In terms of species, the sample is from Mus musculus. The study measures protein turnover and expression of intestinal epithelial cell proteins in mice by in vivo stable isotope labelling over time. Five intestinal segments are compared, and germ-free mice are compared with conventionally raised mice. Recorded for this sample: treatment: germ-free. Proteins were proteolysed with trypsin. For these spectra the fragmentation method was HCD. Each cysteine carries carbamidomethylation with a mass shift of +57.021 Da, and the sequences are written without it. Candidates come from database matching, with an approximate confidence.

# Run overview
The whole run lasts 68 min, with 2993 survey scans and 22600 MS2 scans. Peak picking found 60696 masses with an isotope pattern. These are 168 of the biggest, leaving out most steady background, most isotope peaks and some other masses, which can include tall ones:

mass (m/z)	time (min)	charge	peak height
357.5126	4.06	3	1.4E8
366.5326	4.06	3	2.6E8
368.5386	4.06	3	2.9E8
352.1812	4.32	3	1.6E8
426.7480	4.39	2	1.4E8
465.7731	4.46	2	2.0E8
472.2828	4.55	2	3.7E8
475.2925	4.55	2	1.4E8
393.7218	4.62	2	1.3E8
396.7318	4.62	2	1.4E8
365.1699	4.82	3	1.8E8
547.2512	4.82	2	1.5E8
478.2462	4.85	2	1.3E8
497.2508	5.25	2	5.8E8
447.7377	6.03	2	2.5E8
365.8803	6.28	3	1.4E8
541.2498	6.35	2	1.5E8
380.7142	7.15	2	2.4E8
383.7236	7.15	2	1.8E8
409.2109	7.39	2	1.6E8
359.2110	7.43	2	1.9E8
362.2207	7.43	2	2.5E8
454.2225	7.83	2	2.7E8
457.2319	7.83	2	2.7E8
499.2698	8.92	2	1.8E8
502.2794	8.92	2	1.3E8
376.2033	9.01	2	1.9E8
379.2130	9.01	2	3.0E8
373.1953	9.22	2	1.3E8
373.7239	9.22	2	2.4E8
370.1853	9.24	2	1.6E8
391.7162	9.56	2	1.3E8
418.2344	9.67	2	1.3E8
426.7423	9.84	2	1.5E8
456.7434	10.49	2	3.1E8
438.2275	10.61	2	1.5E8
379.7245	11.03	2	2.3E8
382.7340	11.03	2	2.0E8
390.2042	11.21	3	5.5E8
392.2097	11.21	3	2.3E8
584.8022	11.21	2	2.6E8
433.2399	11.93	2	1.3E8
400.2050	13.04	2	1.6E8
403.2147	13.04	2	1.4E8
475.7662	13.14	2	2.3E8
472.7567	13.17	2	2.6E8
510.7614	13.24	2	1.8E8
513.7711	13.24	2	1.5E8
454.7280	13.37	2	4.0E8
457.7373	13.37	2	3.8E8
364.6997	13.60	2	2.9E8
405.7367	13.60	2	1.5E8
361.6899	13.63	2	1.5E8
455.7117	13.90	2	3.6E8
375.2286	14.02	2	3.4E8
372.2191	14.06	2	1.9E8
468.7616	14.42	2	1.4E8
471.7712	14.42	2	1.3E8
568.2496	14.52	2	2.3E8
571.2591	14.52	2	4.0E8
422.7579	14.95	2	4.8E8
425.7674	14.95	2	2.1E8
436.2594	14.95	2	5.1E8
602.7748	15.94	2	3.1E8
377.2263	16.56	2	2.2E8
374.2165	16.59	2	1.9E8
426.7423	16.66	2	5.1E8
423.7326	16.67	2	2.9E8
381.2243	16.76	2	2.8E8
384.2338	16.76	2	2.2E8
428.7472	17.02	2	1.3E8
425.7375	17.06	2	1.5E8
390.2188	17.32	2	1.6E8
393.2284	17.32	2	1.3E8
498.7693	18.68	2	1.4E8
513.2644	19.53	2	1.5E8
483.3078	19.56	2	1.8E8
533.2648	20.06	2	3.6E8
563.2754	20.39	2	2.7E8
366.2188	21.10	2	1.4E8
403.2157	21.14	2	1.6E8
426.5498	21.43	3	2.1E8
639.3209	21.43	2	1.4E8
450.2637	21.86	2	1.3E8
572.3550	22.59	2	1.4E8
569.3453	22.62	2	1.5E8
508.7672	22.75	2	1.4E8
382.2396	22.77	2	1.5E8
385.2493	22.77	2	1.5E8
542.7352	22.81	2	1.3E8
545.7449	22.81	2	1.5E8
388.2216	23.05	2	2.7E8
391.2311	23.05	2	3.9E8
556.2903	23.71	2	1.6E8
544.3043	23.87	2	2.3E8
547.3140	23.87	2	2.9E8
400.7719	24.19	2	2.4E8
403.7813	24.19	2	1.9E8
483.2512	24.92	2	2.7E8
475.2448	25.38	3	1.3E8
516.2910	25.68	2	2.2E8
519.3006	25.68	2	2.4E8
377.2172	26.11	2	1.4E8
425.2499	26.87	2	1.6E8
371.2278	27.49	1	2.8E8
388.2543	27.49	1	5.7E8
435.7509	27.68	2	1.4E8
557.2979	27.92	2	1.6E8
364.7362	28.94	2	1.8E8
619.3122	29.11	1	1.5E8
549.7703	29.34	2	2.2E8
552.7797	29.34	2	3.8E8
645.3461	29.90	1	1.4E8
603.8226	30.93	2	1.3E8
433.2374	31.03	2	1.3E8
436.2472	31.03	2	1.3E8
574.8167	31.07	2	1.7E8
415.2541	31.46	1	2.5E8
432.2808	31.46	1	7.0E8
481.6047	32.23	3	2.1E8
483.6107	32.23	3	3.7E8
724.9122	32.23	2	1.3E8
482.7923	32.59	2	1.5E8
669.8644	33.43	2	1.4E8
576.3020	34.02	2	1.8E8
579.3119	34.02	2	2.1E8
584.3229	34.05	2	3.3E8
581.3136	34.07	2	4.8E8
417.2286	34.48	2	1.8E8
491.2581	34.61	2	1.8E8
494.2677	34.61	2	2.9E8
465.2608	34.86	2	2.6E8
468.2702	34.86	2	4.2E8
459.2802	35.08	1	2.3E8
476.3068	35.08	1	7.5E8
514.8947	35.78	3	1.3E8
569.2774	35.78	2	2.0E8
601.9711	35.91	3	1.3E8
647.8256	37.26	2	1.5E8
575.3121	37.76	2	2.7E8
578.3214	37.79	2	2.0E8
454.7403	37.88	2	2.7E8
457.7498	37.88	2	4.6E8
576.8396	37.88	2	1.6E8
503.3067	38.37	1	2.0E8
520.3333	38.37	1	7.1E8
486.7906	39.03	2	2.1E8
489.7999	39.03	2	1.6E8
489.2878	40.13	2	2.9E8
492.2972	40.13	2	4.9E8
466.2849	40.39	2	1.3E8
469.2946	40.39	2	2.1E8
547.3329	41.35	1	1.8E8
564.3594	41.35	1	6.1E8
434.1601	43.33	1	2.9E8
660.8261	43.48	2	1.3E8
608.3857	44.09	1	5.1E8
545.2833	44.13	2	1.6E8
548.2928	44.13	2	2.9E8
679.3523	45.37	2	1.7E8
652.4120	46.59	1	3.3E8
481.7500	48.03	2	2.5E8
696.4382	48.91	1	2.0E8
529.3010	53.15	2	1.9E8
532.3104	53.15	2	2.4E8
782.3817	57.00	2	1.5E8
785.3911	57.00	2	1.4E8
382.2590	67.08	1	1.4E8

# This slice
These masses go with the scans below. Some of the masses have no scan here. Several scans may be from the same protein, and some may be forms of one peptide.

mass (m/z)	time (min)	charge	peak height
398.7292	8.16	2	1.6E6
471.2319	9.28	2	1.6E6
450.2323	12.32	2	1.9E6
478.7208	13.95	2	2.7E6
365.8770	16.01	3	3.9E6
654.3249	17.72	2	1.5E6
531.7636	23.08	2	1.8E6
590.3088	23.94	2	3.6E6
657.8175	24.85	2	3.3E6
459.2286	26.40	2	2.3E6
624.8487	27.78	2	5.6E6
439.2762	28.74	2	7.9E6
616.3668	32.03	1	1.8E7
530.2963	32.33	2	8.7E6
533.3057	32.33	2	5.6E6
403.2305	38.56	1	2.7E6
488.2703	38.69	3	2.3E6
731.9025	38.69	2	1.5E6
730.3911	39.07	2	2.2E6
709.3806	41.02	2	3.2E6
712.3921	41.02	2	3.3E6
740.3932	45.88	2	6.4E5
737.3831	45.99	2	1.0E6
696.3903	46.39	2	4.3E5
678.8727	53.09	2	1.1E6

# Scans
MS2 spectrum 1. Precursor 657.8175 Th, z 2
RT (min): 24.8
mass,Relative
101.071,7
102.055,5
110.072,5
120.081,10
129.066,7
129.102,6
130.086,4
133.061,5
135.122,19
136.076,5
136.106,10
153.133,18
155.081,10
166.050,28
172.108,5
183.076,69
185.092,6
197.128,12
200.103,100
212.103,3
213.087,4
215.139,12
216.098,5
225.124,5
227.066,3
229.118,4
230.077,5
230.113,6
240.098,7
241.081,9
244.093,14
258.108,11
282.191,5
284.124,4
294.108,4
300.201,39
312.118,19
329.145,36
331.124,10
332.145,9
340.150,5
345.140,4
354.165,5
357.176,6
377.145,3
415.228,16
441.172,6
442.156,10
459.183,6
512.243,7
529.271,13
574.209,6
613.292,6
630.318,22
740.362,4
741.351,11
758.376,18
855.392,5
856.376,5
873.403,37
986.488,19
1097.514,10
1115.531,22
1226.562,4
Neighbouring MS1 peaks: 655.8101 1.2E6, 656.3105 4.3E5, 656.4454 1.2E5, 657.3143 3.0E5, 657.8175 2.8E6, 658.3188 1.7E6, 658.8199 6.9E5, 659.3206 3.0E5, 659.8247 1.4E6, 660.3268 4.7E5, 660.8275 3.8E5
Peptide matches:
1) AQEIDQTNDFK[Label:13C(6)]: 99%
From: Isovaleryl-CoA dehydrogenase, mitochondrial (Ivd, Q9JHI5)
Annotation: b2 (200.103); b2-NH3 (183.076); y2 (300.201); y7 (873.403); b3 (329.145); y9 (1115.531); y5 (630.318); y8 (986.488); b3-NH3 (312.118); y1-H2O (135.122); y1 (153.133); y6 (758.376); y3 (415.228); int(DQ) (244.093); y4 (529.271); y6-NH3 (741.351); int(QE) (258.108); y1-NH3 (136.106); imm. F (120.081); int(TND) (331.124); y9-H2O (1097.514); imm. Q (101.071); int(QE-H2O) (240.098); y4-NH3 (512.243); int(DQTN) (459.183); int(QT) (230.113); y5-NH3 (613.292); int(IDQ) (357.176); y2-H2O (282.191); imm. E (102.055); int(TN) (216.098); int(ND) (230.077); a2 (172.108); y7-NH3 (856.376); y7-H2O (855.392); int(ID) (229.118); y6-H2O (740.362); int(DQT) (345.140); y10-NH3 (1226.562); int(QT-H2O) (212.103); int(NDF) (377.145)

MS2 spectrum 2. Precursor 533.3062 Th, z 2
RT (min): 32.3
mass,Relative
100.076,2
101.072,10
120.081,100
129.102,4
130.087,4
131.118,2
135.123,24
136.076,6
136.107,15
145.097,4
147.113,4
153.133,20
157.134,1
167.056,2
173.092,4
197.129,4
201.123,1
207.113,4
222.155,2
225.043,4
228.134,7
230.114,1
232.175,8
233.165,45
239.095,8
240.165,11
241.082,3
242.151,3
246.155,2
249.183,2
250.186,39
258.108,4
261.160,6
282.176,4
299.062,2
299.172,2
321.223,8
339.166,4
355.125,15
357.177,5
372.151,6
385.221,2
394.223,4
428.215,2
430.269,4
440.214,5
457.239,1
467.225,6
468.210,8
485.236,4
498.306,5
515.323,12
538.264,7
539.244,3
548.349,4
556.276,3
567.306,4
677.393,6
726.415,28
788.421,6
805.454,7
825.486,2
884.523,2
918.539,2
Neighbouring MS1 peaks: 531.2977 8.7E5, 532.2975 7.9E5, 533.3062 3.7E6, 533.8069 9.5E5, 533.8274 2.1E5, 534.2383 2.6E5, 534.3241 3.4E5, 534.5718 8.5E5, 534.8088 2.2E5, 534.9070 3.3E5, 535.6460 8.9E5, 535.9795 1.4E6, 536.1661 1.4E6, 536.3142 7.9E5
Peptide matches:
1) FLQENLAPK[Label:13C(6)]: 99%
From: Isovaleryl-CoA dehydrogenase, mitochondrial (Ivd, Q9JHI5)
Annotation: imm. F (120.081); a2 (233.165); y2 (250.186); y1-H2O (135.123); y1 (153.133); y1-NH3 (136.107); imm. Q (101.072); y2-H2O (232.175); y3 (321.223); y7 (805.454); int(NL) (228.134); int(QEN) (372.151); y6 (677.393); y7-NH3 (788.421); b2 (261.160); int(ENL) (357.177); int(LQEN) (485.236); y5 (548.349); int(ENL-H2O) (339.166); int(QE) (258.108); y7-H2O^2 (394.223); int(LQ) (242.151); int(NLA) (299.172); int(ENLA) (428.215); y8 (918.539); int(QE-CO) (230.114)

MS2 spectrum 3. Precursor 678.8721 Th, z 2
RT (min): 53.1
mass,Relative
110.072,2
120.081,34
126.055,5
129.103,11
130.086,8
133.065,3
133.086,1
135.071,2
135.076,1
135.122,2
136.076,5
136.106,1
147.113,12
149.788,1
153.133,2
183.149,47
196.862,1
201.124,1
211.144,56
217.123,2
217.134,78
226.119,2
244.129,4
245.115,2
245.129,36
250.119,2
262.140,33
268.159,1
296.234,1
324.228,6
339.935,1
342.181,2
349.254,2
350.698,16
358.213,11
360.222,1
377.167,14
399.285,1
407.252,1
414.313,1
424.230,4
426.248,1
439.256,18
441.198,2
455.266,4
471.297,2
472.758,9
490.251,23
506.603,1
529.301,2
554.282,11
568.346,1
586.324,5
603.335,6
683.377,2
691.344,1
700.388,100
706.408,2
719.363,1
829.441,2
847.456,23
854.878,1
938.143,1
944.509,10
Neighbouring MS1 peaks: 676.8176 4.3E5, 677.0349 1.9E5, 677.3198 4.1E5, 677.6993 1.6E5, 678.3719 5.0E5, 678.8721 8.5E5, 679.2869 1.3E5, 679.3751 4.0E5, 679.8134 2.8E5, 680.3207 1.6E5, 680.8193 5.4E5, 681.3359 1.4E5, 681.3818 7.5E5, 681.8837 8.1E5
Peptide matches: none found

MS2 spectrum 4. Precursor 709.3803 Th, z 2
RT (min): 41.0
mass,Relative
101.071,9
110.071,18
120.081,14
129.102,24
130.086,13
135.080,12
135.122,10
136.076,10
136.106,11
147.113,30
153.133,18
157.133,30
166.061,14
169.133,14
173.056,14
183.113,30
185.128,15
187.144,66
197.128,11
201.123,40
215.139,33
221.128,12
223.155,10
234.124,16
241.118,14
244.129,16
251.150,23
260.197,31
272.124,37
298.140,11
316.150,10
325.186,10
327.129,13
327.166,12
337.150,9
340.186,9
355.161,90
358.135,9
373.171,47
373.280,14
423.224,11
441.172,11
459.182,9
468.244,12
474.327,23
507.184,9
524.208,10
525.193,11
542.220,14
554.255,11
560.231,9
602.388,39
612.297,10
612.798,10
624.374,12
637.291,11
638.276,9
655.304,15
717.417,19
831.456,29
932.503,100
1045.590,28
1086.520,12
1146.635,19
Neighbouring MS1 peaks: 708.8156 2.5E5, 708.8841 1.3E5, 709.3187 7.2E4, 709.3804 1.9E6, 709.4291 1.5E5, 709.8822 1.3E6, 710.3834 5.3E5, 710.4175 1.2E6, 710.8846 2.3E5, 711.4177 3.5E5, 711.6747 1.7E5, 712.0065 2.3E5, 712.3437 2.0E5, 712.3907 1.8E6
Peptide matches:
1) GDVTITNDGATILK: 99%
From: T-complex protein 1 subunit delta (Cct4, P80315) (or a close relative)
Annotation: y9 (932.503); b4-H2O (355.161); int(TI-CO) (187.144); b4 (373.171); int(VT) (201.123); y6 (602.388); b3 (272.124); int(TI) (215.139); y2 (260.197); int(VT-H2O) (183.113); y1 (147.113); y8 (831.456); y10 (1045.590); y1-H2O (129.102); y4 (474.327); y11 (1146.635); y7 (717.417); a3 (244.129); b2 (173.056); y3 (373.280); y1-NH3 (130.086); b5-H2O (468.244); int(TI-H2O) (197.128); int(DVT-H2O) (298.140); int(DVT) (316.150); int(NDGA) (358.135)

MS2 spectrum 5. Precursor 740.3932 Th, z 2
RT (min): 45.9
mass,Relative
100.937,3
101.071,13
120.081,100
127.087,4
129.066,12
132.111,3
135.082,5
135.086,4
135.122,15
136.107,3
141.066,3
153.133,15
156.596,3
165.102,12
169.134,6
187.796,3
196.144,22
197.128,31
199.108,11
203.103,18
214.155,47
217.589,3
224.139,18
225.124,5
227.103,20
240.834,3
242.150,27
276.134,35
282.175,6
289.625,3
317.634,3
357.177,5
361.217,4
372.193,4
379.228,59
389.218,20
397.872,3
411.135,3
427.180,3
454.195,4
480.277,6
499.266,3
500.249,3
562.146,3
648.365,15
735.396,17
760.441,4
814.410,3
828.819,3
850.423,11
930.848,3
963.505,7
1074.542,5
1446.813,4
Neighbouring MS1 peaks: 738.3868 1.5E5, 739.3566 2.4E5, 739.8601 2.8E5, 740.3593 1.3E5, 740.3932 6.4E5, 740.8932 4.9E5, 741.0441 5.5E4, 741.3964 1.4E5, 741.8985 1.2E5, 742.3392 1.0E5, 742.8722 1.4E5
Peptide matches:
1) QLFQLDSPATPEK[Label:13C(6)]: 99%
From: Xanthine dehydrogenase/oxidase (Xdh, Q00519)
Annotation: imm. F (120.081); y3 (379.228); a2 (214.155); int(FQ) (276.134); b2 (242.150); b3 (389.218); int(PE) (227.103); b2-H2O (224.139); y7 (735.396); y1 (153.133); y1-H2O (135.122); y6 (648.365); a1 (101.071); int(TP) (199.108); y8 (850.423); y9 (963.505); y4 (480.277); y2 (282.175); b2-NH3 (225.124); y10-NH3 (1074.542); int(QLD) (357.177); b3-NH3 (372.193); y3-H2O (361.217); b4-H2O (499.266); b7-H2O (814.410); b4-NH3 (500.249); y1-NH3 (136.107)

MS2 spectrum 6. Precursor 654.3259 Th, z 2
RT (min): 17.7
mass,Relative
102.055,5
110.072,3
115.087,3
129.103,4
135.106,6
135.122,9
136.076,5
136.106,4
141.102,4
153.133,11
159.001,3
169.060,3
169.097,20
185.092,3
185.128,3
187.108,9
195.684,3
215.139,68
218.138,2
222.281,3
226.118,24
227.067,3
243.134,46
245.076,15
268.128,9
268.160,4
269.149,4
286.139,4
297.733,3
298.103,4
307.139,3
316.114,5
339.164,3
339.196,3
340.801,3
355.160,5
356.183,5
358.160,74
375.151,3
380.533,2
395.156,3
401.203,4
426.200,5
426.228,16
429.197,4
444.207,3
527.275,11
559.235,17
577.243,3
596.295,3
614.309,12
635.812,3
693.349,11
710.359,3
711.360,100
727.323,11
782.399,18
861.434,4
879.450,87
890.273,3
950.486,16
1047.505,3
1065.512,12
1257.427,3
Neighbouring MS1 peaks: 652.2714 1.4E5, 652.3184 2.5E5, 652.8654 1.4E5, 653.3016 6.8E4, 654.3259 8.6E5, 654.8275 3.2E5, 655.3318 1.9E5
Peptide matches:
1) IEDAPAPSTSADK[Label:13C(6)]: 99%
From: Nuclear autoantigenic sperm protein (Nasp, Q99MD9)
Annotation: y7 (711.360); y9 (879.450); b3 (358.160); a2 (215.139); b2 (243.134); int(AP) (169.097); y8 (782.399); int(PSTSAD) (559.235); y4 (426.228); y10 (950.486); int(ED) (245.076); y11 (1065.512); y6 (614.309); y1 (153.133); y7-H2O (693.349); y5 (527.275); int(PST-H2O) (268.128); y1-H2O (135.122); imm. E (102.055); y7^2 (356.183); int(EDA) (316.114); int(DAPA) (355.160); a4 (401.203); y1-NH3 (136.106); y9-H2O (861.434); int(PST) (286.139); int(EDA-H2O) (298.103); int(AP-CO) (141.102); y2 (268.160); b4 (429.197); y11-H2O (1047.505); int(ED-H2O) (227.067); int(TSAD) (375.151); int(PSTSA) (444.207); y6-H2O (596.295); y3 (339.196); int(PS) (185.092)

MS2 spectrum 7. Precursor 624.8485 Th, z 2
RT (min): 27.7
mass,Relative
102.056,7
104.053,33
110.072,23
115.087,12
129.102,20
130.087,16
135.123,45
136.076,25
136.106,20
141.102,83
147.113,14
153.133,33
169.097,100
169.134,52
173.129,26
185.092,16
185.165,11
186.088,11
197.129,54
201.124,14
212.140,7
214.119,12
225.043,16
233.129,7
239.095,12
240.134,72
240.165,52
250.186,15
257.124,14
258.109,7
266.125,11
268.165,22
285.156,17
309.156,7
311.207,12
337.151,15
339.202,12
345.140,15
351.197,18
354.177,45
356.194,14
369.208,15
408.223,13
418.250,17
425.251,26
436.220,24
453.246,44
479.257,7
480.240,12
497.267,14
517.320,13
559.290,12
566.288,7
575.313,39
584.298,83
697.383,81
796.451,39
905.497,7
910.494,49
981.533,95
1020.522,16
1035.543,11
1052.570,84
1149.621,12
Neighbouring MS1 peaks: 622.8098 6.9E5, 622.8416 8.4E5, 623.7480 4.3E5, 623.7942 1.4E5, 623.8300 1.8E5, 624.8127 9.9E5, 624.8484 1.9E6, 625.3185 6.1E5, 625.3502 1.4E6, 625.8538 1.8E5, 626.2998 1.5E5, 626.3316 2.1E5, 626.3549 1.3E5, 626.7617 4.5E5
Peptide matches:
1) VPAANVLSQESK[Label:13C(6)]: 99%
From: Isovaleryl-CoA dehydrogenase, mitochondrial (Ivd, Q9JHI5)
Annotation: int(PA) (169.097); y9 (981.533); y10 (1052.570); int(PA-CO) (141.102); y5 (584.298); y6 (697.383); int(PAA) (240.134); b2 (197.129); a2 (169.134); y2 (240.165); y8 (910.494); int(PAAN) (354.177); y1-H2O (135.123); b5 (453.246); y7 (796.451); y11^2 (575.313); y1 (153.133); int(LS-CO) (173.129); a5 (425.251); b5-NH3 (436.220); b3 (268.165); y1-NH3 (136.106); y3-H2O (351.197); int(ANV) (285.156); y3 (369.208); int(SQE) (345.140); int(LS) (201.124); int(AANV) (356.194); int(AAN) (257.124); y4 (497.267); y4-NH3 (480.240); a4 (311.207); b4 (339.202); int(NV) (214.119); y11 (1149.621); int(AN) (186.088); y10-NH3 (1035.543); imm. E (102.056); y4-H2O (479.257); y5-H2O (566.288); int(QE) (258.109)

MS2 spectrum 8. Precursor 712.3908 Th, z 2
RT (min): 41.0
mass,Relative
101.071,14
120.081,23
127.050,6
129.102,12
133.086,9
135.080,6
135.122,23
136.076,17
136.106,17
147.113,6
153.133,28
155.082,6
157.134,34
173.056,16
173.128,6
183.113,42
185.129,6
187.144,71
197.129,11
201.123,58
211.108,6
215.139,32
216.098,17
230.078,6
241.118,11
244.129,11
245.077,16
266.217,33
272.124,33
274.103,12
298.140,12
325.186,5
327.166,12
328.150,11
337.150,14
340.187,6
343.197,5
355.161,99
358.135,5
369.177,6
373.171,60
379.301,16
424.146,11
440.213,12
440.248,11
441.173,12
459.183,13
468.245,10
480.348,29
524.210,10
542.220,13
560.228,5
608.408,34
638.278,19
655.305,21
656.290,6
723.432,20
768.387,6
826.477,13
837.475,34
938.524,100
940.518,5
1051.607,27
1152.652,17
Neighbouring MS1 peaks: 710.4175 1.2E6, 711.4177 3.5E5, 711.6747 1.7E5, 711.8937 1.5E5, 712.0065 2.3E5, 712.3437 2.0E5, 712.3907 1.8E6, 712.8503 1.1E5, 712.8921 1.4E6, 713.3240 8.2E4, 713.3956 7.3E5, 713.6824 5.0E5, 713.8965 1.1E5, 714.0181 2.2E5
Against scan 4, this peptide measures about 6.02 Da heavier. Shared peaks include scan 4's b2, b3 and b4. Moved by the same mass: that scan's y1 to 153.133, y2 to 266.217, y3 to 379.301, y4 to 480.348, y6 to 608.408.
Peptide matches:
1) GDVTITNDGATILK[Label:13C(6)]: 99%
From: T-complex protein 1 subunit delta (Cct4, P80315) (or a close relative)
Annotation: y9 (938.524); b4-H2O (355.161); int(TI-CO) (187.144); b4 (373.171); int(VT) (201.123); int(VT-H2O) (183.113); y6 (608.408); y8 (837.475); b3 (272.124); y2 (266.217); int(TI) (215.139); y4 (480.348); y1 (153.133); y10 (1051.607); y1-H2O (135.122); y7 (723.432); y11 (1152.652); int(TN) (216.098); y1-NH3 (136.106); b2 (173.056); y3 (379.301); a3 (244.129); int(TI-H2O) (197.129); b5-H2O (468.245); int(VT-CO) (173.128); int(ND) (230.078); int(GATI) (343.197); int(NDGA) (358.135)

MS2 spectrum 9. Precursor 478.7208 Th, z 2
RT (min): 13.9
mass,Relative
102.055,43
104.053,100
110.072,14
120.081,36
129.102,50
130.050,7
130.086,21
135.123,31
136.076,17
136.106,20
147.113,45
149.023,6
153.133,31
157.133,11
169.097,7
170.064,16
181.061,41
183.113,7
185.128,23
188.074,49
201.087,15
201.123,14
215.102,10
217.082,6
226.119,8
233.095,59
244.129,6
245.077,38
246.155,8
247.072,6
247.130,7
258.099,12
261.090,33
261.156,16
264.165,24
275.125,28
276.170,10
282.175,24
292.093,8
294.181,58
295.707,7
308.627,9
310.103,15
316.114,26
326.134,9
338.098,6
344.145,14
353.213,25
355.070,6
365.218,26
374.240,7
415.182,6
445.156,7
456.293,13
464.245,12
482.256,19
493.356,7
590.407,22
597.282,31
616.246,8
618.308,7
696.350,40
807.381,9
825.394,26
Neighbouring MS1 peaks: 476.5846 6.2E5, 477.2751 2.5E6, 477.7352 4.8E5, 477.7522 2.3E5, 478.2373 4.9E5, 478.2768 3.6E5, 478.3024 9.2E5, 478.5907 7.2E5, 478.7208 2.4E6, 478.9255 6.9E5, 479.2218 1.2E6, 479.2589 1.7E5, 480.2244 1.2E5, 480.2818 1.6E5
Peptide matches:
1) MEVDEAEK[Label:13C(6)]: 99%
From: 26S proteasome non-ATPase regulatory subunit 1 (Psmd1, Q3TXS7)
Annotation: imm. M (104.053); a2 (233.095); imm. E (102.055); y6 (696.350); b2 (261.090); y5 (597.282); y1-H2O (135.123); y1 (153.133); y7 (825.394); int(DEA) (316.114); y3 (353.213); y2-H2O (264.165); y2 (282.175); y1-NH3 (136.106); y4 (482.256); int(EVD) (344.145); y4-H2O (464.245); int(EVD-H2O) (326.134); y7-H2O (807.381); int(DEAE) (445.156); int(VDEA) (415.182)

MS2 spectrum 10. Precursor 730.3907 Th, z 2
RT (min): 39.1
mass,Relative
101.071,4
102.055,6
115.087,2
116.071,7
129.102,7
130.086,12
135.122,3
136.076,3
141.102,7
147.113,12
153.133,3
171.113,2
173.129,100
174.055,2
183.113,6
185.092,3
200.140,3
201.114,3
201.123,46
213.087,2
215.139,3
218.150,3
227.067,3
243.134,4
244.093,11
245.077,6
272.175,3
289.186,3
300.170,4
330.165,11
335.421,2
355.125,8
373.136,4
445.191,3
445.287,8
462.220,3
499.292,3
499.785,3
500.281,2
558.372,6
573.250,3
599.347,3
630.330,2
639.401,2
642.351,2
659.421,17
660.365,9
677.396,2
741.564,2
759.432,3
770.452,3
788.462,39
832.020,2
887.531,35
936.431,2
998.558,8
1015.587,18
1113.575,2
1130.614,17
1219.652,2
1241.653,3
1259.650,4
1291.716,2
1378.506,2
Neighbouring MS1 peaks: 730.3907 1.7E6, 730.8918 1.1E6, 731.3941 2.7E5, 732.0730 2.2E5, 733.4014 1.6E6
Peptide matches:
1) SLEDQVETLRAAK: 99%
From: Glucosidase 2 subunit beta (Prkcsh, O08795)
Annotation: a2 (173.129); b2 (201.123); y7 (788.462); y8 (887.531); y9 (1015.587); y10 (1130.614); y6 (659.421); y1 (147.113); y1-NH3 (130.086); int(DQ) (244.093); b3 (330.165); int(EDQ-H2O) (355.125); y9-NH3 (998.558); y4 (445.287); y1-H2O (129.102); b2-H2O (183.113); int(ED) (245.077); y5 (558.372); imm. E (102.055); int(EDQ) (373.136); int(LE) (243.134); imm. Q (101.071); y11 (1259.650); y2 (218.150); b5 (573.250); y7-H2O (770.452); y9-NH3^2 (499.785); b4 (445.191); int(TL) (215.139); y9-H2O^2 (499.292); y2-H2O (200.140); y11-H2O (1241.653); int(ED-H2O) (227.067); y3 (289.186); int(ETLR) (500.281); y10-NH3 (1113.575); y11^2 (630.330)

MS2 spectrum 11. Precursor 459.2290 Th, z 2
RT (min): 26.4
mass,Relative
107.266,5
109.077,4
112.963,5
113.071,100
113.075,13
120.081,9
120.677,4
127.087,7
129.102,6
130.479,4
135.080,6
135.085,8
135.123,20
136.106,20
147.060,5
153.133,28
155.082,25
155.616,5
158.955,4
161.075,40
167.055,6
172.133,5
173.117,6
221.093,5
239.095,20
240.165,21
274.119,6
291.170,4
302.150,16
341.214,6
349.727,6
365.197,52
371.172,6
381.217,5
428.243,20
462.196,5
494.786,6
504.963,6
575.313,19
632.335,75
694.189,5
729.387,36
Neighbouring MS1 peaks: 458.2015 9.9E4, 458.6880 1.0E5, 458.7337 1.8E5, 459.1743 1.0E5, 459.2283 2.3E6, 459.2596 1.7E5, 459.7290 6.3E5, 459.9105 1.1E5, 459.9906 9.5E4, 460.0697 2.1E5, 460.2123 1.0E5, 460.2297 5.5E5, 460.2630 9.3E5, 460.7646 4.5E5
Peptide matches:
1) GMPGFSTSK[Label:13C(6)]: 99%
From: Isovaleryl-CoA dehydrogenase, mitochondrial (Ivd, Q9JHI5)
Annotation: y6 (632.335); y7^2 (365.197); a2 (161.075); y7 (729.387); y1 (153.133); int(PG) (155.082); y2 (240.165); y4 (428.243); y1-H2O (135.123); y1-NH3 (136.106); y5 (575.313); int(PGF) (302.150); imm. F (120.081); int(PG-CO) (127.087); y3 (341.214)

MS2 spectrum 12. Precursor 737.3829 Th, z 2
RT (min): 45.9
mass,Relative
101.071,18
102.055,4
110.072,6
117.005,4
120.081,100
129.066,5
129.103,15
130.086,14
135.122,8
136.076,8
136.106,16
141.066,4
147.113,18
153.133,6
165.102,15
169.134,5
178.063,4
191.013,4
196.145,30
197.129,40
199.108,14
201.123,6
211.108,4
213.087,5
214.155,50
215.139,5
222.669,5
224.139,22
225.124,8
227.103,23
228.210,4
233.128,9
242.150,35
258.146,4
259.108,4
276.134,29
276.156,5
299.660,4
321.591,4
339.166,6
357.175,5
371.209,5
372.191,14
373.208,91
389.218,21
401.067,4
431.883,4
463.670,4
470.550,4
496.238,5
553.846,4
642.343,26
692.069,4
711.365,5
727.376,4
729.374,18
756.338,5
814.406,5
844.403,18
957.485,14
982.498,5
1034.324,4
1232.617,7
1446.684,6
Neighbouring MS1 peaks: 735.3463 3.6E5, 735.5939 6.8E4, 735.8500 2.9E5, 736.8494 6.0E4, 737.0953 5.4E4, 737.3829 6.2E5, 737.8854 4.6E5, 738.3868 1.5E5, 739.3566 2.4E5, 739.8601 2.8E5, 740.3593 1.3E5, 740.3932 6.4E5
Compared with scan 5, this peptide measures about 6.02 Da lighter. Shared peaks include that scan's b2 and b3. Moved by the same mass: scan 5's y1 to 147.113, y2 to 276.156, y3 to 373.208, y6 to 642.343, y7 to 729.374.
Peptide matches:
1) QLFQLDSPATPEK: 99%
From: Xanthine dehydrogenase/oxidase (Xdh, Q00519)
Annotation: imm. F (120.081); y3 (373.208); a2 (214.155); b2 (242.150); int(FQ) (276.134); y6 (642.343); int(PE) (227.103); b2-H2O (224.139); b3 (389.218); y8 (844.403); y1 (147.113); a1 (101.071); y7 (729.374); y1-H2O (129.103); y9 (957.485); y1-NH3 (130.086); int(TP) (199.108); b3-NH3 (372.191); b2-NH3 (225.124); y11 (1232.617); int(QLD) (357.175); y2 (276.156); b3-H2O (371.209); b7-H2O (814.406); y7-H2O (711.365); b9-H2O (982.498); int(PATPE) (496.238); b6-H2O (727.376); y2-H2O (258.146); imm. E (102.055)

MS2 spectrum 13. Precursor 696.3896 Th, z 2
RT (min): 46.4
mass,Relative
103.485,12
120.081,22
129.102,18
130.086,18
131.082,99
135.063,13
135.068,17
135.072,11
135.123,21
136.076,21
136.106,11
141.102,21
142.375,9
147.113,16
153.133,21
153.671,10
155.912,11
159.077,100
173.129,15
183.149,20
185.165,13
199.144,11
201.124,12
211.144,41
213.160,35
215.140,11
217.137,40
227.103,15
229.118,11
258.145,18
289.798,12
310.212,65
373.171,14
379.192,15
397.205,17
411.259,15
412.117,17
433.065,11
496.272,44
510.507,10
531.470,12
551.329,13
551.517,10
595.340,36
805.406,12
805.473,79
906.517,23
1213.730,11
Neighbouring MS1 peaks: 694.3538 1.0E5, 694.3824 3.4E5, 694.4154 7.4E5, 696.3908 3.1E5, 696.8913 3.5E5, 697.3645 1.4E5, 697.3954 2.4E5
Peptide matches:
1) SAVDLTPIVVEDK[Label:13C(6)]: 99%
From: Chromodomain-helicase-DNA-binding protein 4 (Chd4, Q6PDQ2)
Annotation: b2 (159.077); a2 (131.082); y7 (805.473); int(PIV) (310.212); y4 (496.272); int(PI) (211.144); y5 (595.340); int(IV) (213.160); y8 (906.517); y1-H2O (135.123); y1 (153.133); int(PI-CO) (183.149); b3 (258.145); y3 (397.205); int(TPIV) (411.259); y3-H2O (379.192); b4 (373.171); int(IV-CO) (185.165); int(DL-CO) (201.124); int(LT) (215.140); y1-NH3 (136.106); int(DL) (229.118); int(VV) (199.144)

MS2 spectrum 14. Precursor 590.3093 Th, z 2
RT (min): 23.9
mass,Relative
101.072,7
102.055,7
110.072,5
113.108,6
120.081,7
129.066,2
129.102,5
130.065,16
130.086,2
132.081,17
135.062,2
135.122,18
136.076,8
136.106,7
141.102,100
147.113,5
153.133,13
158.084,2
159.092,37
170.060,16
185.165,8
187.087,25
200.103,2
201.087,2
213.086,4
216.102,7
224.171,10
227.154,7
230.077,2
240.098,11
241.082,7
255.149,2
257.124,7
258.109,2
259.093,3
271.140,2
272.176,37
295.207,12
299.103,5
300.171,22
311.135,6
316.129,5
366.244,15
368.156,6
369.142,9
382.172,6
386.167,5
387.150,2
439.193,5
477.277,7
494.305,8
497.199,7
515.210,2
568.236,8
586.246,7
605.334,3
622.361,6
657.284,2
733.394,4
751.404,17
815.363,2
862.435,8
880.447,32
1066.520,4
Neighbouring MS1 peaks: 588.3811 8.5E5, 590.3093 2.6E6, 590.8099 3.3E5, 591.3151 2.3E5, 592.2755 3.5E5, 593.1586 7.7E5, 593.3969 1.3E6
Peptide matches:
1) LWEEQQAAAK[Label:13C(6)]: 99%
From: Glucosidase 2 subunit beta (Prkcsh, O08795)
Annotation: imm. W (159.092); a2 (272.176); y8 (880.447); b2 (300.171); y1-H2O (135.122); y7 (751.404); y4 (366.244); y1 (153.133); y3 (295.207); y2 (224.171); int(EEQ-H2O) (369.142); y8-H2O (862.435); y5 (494.305); y5-NH3 (477.277); imm. E (102.055); y1-NH3 (136.106); imm. Q (101.072); y6 (622.361); int(EQQ-H2O) (368.156); int(EQQ) (386.167); y7-H2O (733.394); y9 (1066.520); y6-NH3 (605.334); int(EEQQ) (515.210); int(QAA) (271.140); int(EEQ) (387.150)

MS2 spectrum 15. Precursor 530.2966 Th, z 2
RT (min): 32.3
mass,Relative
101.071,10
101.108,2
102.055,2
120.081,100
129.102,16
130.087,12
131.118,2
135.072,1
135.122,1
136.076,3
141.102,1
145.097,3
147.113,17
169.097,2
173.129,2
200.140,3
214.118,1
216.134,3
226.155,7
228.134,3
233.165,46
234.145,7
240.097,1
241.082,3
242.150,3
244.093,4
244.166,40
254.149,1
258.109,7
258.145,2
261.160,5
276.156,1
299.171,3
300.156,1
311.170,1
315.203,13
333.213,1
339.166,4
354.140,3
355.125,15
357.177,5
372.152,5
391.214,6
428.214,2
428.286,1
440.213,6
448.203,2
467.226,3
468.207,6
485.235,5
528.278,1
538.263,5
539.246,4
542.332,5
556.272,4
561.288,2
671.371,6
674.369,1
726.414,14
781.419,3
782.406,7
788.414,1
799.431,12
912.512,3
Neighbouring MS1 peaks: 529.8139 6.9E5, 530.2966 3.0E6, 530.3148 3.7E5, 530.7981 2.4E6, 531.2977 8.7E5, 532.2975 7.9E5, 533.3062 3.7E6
Relative to scan 2, the neutral mass is about 6.02 Da lighter. Shared peaks include scan 2's b2. Shifted by that mass: scan 2's y1 to 147.113, y2 to 244.166, y3 to 315.203, y5 to 542.332, y6 to 671.371.
Peptide matches:
1) FLQENLAPK: 99%
From: Isovaleryl-CoA dehydrogenase, mitochondrial (Ivd, Q9JHI5)
Annotation: imm. F (120.081); a2 (233.165); y2 (244.166); y1 (147.113); y1-H2O (129.102); y3 (315.203); y1-NH3 (130.087); y7 (799.431); imm. Q (101.071); y2-H2O (226.155); y7-NH3 (782.406); int(QE) (258.109); y6 (671.371); y7-H2O^2 (391.214); b2 (261.160); int(QEN) (372.152); y5 (542.332); int(ENL) (357.177); int(LQEN) (485.235); int(EN) (244.093); int(ENL-H2O) (339.166); int(QEN-H2O) (354.140); y8 (912.512); int(NL) (228.134); int(NL-CO) (200.140); int(NLA) (299.171); y7-H2O (781.419); int(LQ) (242.150); int(AP) (169.097); imm. E (102.055); imm. K (101.108); int(ENLA) (428.214); int(QE-H2O) (240.097); int(AP-CO) (141.102); y4 (428.286)

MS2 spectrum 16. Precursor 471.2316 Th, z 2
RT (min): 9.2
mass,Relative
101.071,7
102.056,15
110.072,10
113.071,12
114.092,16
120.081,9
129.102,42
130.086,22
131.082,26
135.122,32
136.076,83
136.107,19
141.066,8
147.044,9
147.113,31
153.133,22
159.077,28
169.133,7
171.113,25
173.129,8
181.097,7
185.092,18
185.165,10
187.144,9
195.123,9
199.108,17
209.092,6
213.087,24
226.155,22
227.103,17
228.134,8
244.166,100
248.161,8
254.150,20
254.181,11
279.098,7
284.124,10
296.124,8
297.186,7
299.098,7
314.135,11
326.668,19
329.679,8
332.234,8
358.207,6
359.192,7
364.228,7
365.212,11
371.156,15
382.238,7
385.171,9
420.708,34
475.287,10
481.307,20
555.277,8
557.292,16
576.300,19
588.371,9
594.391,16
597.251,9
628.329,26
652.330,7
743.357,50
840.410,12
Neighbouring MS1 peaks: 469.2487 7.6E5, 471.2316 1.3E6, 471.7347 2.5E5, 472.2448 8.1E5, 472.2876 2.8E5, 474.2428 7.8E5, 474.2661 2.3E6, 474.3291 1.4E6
Peptide matches:
1) TPDASPEPK: 99%
From: 26S proteasome non-ATPase regulatory subunit 1 (Psmd1, Q3TXS7)
Annotation: y2 (244.166); y7 (743.357); y1-H2O (129.102); y8^2 (420.708); y1 (147.113); y6 (628.329); a2 (171.113); y2-H2O (226.155); y1-NH3 (130.086); b2 (199.108); y5 (557.292); int(PDAS) (371.156); imm. E (102.056); y8 (840.410); b3 (314.135); int(PDA) (284.124); b4 (385.171); int(PDASPE) (597.251); b3-H2O (296.124); b2-H2O (181.097)

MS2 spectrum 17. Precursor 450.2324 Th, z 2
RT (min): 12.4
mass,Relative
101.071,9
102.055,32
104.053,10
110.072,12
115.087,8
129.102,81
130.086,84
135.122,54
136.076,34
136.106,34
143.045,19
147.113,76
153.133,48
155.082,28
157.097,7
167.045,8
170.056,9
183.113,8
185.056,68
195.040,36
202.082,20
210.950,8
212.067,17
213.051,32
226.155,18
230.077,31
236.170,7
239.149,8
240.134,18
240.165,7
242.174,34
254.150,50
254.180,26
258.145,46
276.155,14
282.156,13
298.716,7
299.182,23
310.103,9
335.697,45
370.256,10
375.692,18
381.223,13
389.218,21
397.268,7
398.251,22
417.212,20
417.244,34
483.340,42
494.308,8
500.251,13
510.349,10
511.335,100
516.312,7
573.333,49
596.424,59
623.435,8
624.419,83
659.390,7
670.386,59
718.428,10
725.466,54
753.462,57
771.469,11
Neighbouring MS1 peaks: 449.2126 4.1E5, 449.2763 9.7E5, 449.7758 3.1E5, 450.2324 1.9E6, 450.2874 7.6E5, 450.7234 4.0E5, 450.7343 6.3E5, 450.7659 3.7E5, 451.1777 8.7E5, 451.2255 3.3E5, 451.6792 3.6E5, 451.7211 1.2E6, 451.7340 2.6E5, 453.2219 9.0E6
Peptide matches:
1) DNPGVYTK[Label:13C(6)]: 99%
From: Trypsin-4 (Try4, Q9R0T7) (or a close relative)
Annotation: y6 (670.386); y1-H2O (135.122); int(PGV) (254.150); y5 (573.333); y1 (153.133); y6^2 (335.697); y1-NH3 (136.106); y3 (417.244); imm. Y (136.076); b2-NH3 (213.051); b2 (230.077); y2 (254.180); a2 (202.082); int(PGVY) (417.212); b2-H2O (212.067); b3-NH3 (310.103); y4 (516.312); y2-H2O (236.170)

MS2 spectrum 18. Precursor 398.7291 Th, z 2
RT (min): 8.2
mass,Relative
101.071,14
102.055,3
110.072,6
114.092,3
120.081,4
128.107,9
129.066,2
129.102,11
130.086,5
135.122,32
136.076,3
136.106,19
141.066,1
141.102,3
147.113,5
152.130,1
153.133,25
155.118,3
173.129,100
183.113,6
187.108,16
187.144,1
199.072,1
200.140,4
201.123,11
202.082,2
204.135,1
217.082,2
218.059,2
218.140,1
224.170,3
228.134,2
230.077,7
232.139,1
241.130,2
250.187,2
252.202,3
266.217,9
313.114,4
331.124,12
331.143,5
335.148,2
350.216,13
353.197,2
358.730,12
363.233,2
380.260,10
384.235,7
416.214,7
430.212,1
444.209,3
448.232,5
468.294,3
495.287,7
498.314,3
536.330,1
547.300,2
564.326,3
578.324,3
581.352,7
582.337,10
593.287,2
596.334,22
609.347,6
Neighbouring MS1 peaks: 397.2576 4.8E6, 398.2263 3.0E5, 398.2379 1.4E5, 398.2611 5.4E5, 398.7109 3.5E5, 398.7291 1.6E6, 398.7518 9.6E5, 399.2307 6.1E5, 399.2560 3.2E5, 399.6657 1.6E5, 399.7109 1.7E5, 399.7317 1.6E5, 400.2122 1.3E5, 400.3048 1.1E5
Peptide matches:
1) TVSENLK[Label:13C(6)]: 95%
From: DNA helicase MCM8 (Mcm8, Q9CWV1)
Annotation: a2 (173.129); y1-H2O (135.122); y1 (153.133); y5 (596.334); y1-NH3 (136.106); int(VS) (187.108); int(SEN) (331.124); b2 (201.123); y3 (380.260); y2 (266.217); b2-H2O (183.113); int(SEN-H2O) (313.114); int(NL-CO) (200.140); int(SENL) (444.209); imm. E (102.055); y5-H2O (578.324); int(NL) (228.134); y3-NH3 (363.233); int(SE) (217.082); int(SE-H2O) (199.072)

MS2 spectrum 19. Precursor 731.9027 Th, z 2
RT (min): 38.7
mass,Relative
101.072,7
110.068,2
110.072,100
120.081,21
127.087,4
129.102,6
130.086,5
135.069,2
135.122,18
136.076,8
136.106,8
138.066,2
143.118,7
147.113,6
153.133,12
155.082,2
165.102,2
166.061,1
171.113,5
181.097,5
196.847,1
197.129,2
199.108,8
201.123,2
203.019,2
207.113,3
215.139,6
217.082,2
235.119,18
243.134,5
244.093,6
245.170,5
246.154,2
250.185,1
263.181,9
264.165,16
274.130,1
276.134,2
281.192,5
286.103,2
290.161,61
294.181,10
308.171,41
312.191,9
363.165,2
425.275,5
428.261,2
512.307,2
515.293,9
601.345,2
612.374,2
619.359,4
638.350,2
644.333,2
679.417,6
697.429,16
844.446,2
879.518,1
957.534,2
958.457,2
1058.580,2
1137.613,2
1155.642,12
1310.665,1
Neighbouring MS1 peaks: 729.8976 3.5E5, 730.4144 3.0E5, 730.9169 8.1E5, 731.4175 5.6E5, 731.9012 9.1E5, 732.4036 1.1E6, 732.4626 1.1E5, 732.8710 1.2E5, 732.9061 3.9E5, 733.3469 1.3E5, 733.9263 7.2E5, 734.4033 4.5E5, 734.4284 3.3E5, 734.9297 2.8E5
Peptide matches:
1) GIHPTIISESFQK[Label:13C(6)]: 99%
From: T-complex protein 1 subunit delta (Cct4, P80315)
Annotation: imm. H (110.072); b3-H2O (290.161); b3 (308.171); imm. F (120.081); int(HP) (235.119); y1-H2O (135.122); y2-NH3 (264.165); y10 (1155.642); y1 (153.133); int(PTI-H2O) (294.181); int(PTI) (312.191); y4 (515.293); y2-H2O (263.181); int(PT) (199.108); y1-NH3 (136.106); a2 (143.118); imm. Q (101.072); int(TI) (215.139); int(PTII) (425.275); y2 (281.192); int(PT-H2O) (181.097); b2 (171.113); b6 (619.359); y7 (844.446); y10-H2O (1137.613); y3 (428.261); y5 (644.333); int(SE) (217.082); int(PTIIS) (512.307); b6-H2O (601.345); y8 (957.534); int(TI-H2O) (197.129); int(IS) (201.123); y9 (1058.580); int(FQ) (276.134); int(SFQ) (363.165); b12 (1310.665)

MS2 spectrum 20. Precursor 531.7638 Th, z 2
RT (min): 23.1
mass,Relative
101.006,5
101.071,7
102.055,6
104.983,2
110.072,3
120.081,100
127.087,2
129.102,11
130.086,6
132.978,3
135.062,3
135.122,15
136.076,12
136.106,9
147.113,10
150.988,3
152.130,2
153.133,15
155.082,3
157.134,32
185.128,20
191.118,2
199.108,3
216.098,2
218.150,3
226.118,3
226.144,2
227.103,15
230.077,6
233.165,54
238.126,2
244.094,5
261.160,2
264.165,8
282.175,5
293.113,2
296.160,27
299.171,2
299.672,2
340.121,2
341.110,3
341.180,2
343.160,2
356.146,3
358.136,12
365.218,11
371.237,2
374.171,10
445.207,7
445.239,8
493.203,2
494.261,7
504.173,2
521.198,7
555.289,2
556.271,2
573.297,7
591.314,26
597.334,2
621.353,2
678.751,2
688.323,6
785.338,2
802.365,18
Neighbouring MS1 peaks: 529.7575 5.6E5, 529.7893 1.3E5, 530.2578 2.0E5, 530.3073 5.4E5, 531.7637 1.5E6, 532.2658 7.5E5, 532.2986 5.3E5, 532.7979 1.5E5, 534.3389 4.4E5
Peptide matches:
1) FINDQYEK[Label:13C(6)]: 99%
From: Septin-9 (Septin9, Q80UG5)
Annotation: imm. F (120.081); a2 (233.165); y6 (802.365); y1 (153.133); y1-H2O (135.122); int(NDQ) (358.136); imm. Y (136.076); y1-NH3 (136.106); y3 (445.239); y2-H2O (264.165); y4 (573.297); int(NDQY) (521.198); imm. Q (101.071); y5 (688.323); imm. E (102.055); int(ND) (230.077); int(DQ) (244.094); y2 (282.175); int(DQ-CO) (216.098); y6-NH3 (785.338); int(IND) (343.160); y4-H2O (555.289); y4-NH3 (556.271); int(YE) (293.113); b2 (261.160)

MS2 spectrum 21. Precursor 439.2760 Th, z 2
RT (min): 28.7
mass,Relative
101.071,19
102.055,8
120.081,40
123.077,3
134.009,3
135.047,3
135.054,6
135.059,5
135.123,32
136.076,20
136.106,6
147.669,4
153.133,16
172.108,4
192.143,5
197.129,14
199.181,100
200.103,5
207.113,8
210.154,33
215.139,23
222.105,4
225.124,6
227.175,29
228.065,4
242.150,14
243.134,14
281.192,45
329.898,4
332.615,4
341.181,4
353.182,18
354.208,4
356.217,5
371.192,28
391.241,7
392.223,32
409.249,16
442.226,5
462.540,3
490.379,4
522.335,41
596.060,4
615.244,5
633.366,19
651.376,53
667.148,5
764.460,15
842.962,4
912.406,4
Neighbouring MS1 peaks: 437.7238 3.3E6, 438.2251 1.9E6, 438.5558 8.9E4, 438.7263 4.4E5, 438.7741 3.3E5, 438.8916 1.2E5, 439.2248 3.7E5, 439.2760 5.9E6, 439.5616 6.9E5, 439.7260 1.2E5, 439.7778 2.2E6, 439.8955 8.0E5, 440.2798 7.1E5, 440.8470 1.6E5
Peptide matches:
1) LLELQAGK[Label:13C(6)]: 99%
From: Glucosidase 2 subunit beta (Prkcsh, O08795)
Annotation: a2 (199.181); y6 (651.376); y3 (281.192); y5 (522.335); y2 (210.154); y4-NH3 (392.223); y1-H2O (135.123); b2 (227.175); int(ELQ) (371.192); int(LE-CO) (215.139); y6-H2O (633.366); imm. Q (101.071); int(ELQ-H2O) (353.182); y1 (153.133); y4 (409.249); y7 (764.460); int(LQ) (242.150); int(LE) (243.134); imm. E (102.055); y4-H2O (391.241); int(LE-H2O) (225.124); y1-NH3 (136.106); int(QA) (200.103); y2-H2O (192.143); b3 (356.217); int(ELQA) (442.226); int(QA-CO) (172.108)

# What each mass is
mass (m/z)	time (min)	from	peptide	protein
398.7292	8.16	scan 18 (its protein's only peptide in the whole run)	TVSENLK[Label:13C(6)]	Mcm8 (rests on one peptide)
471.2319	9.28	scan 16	TPDASPEPK	Psmd1
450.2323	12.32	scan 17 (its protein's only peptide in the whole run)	DNPGVYTK[Label:13C(6)]	Try4 (or a close relative) (rests on one peptide)
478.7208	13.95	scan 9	MEVDEAEK[Label:13C(6)]	Psmd1
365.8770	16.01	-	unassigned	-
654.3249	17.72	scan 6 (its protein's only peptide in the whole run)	IEDAPAPSTSADK[Label:13C(6)]	Nasp (rests on one peptide)
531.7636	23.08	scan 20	FINDQYEK[Label:13C(6)]	Septin9
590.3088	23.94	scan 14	LWEEQQAAAK[Label:13C(6)]	Prkcsh
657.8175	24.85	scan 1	AQEIDQTNDFK[Label:13C(6)]	Ivd
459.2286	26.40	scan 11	GMPGFSTSK[Label:13C(6)]	Ivd
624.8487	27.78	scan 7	VPAANVLSQESK[Label:13C(6)]	Ivd
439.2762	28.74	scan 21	LLELQAGK[Label:13C(6)]	Prkcsh
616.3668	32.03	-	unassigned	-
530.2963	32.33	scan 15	FLQENLAPK	Ivd
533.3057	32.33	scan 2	FLQENLAPK[Label:13C(6)]	Ivd
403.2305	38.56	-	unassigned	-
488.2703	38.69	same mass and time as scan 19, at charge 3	GIHPTIISESFQK[Label:13C(6)]	Cct4
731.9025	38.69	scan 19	GIHPTIISESFQK[Label:13C(6)]	Cct4
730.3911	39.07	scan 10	SLEDQVETLRAAK	Prkcsh
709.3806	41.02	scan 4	GDVTITNDGATILK	Cct4 (or a close relative)
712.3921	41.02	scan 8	GDVTITNDGATILK[Label:13C(6)]	Cct4 (or a close relative)
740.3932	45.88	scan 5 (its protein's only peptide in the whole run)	QLFQLDSPATPEK[Label:13C(6)]	Xdh (rests on one peptide)
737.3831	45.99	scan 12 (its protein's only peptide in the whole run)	QLFQLDSPATPEK	Xdh (rests on one peptide)
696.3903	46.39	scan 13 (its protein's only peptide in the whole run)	SAVDLTPIVVEDK[Label:13C(6)]	Chd4 (rests on one peptide)
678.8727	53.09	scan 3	unassigned	-

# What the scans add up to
- Scans 1, 2, 7, 11 and 15: 4 peptides of Isovaleryl-CoA dehydrogenase, mitochondrial (Ivd, Q9JHI5). These scans cover residues 57-76, 231-239 and 261-272 of its 424 residues.
- Scans 4, 8 and 19: 2 peptides of T-complex protein 1 subunit delta (Cct4, P80315). These scans cover residues 66-79 and 127-139 of its 539 residues. 1 of the peptides could also come from a close relative.
- Scans 9 and 16: 2 peptides of 26S proteasome non-ATPase regulatory subunit 1 (Psmd1, Q3TXS7). These scans cover residues 311-319 and 854-861 of its 953 residues.
- Scans 10, 14 and 21: 3 peptides of Glucosidase 2 subunit beta (Prkcsh, O08795). These scans cover residues 159-166, 168-180 and 197-206 of its 521 residues.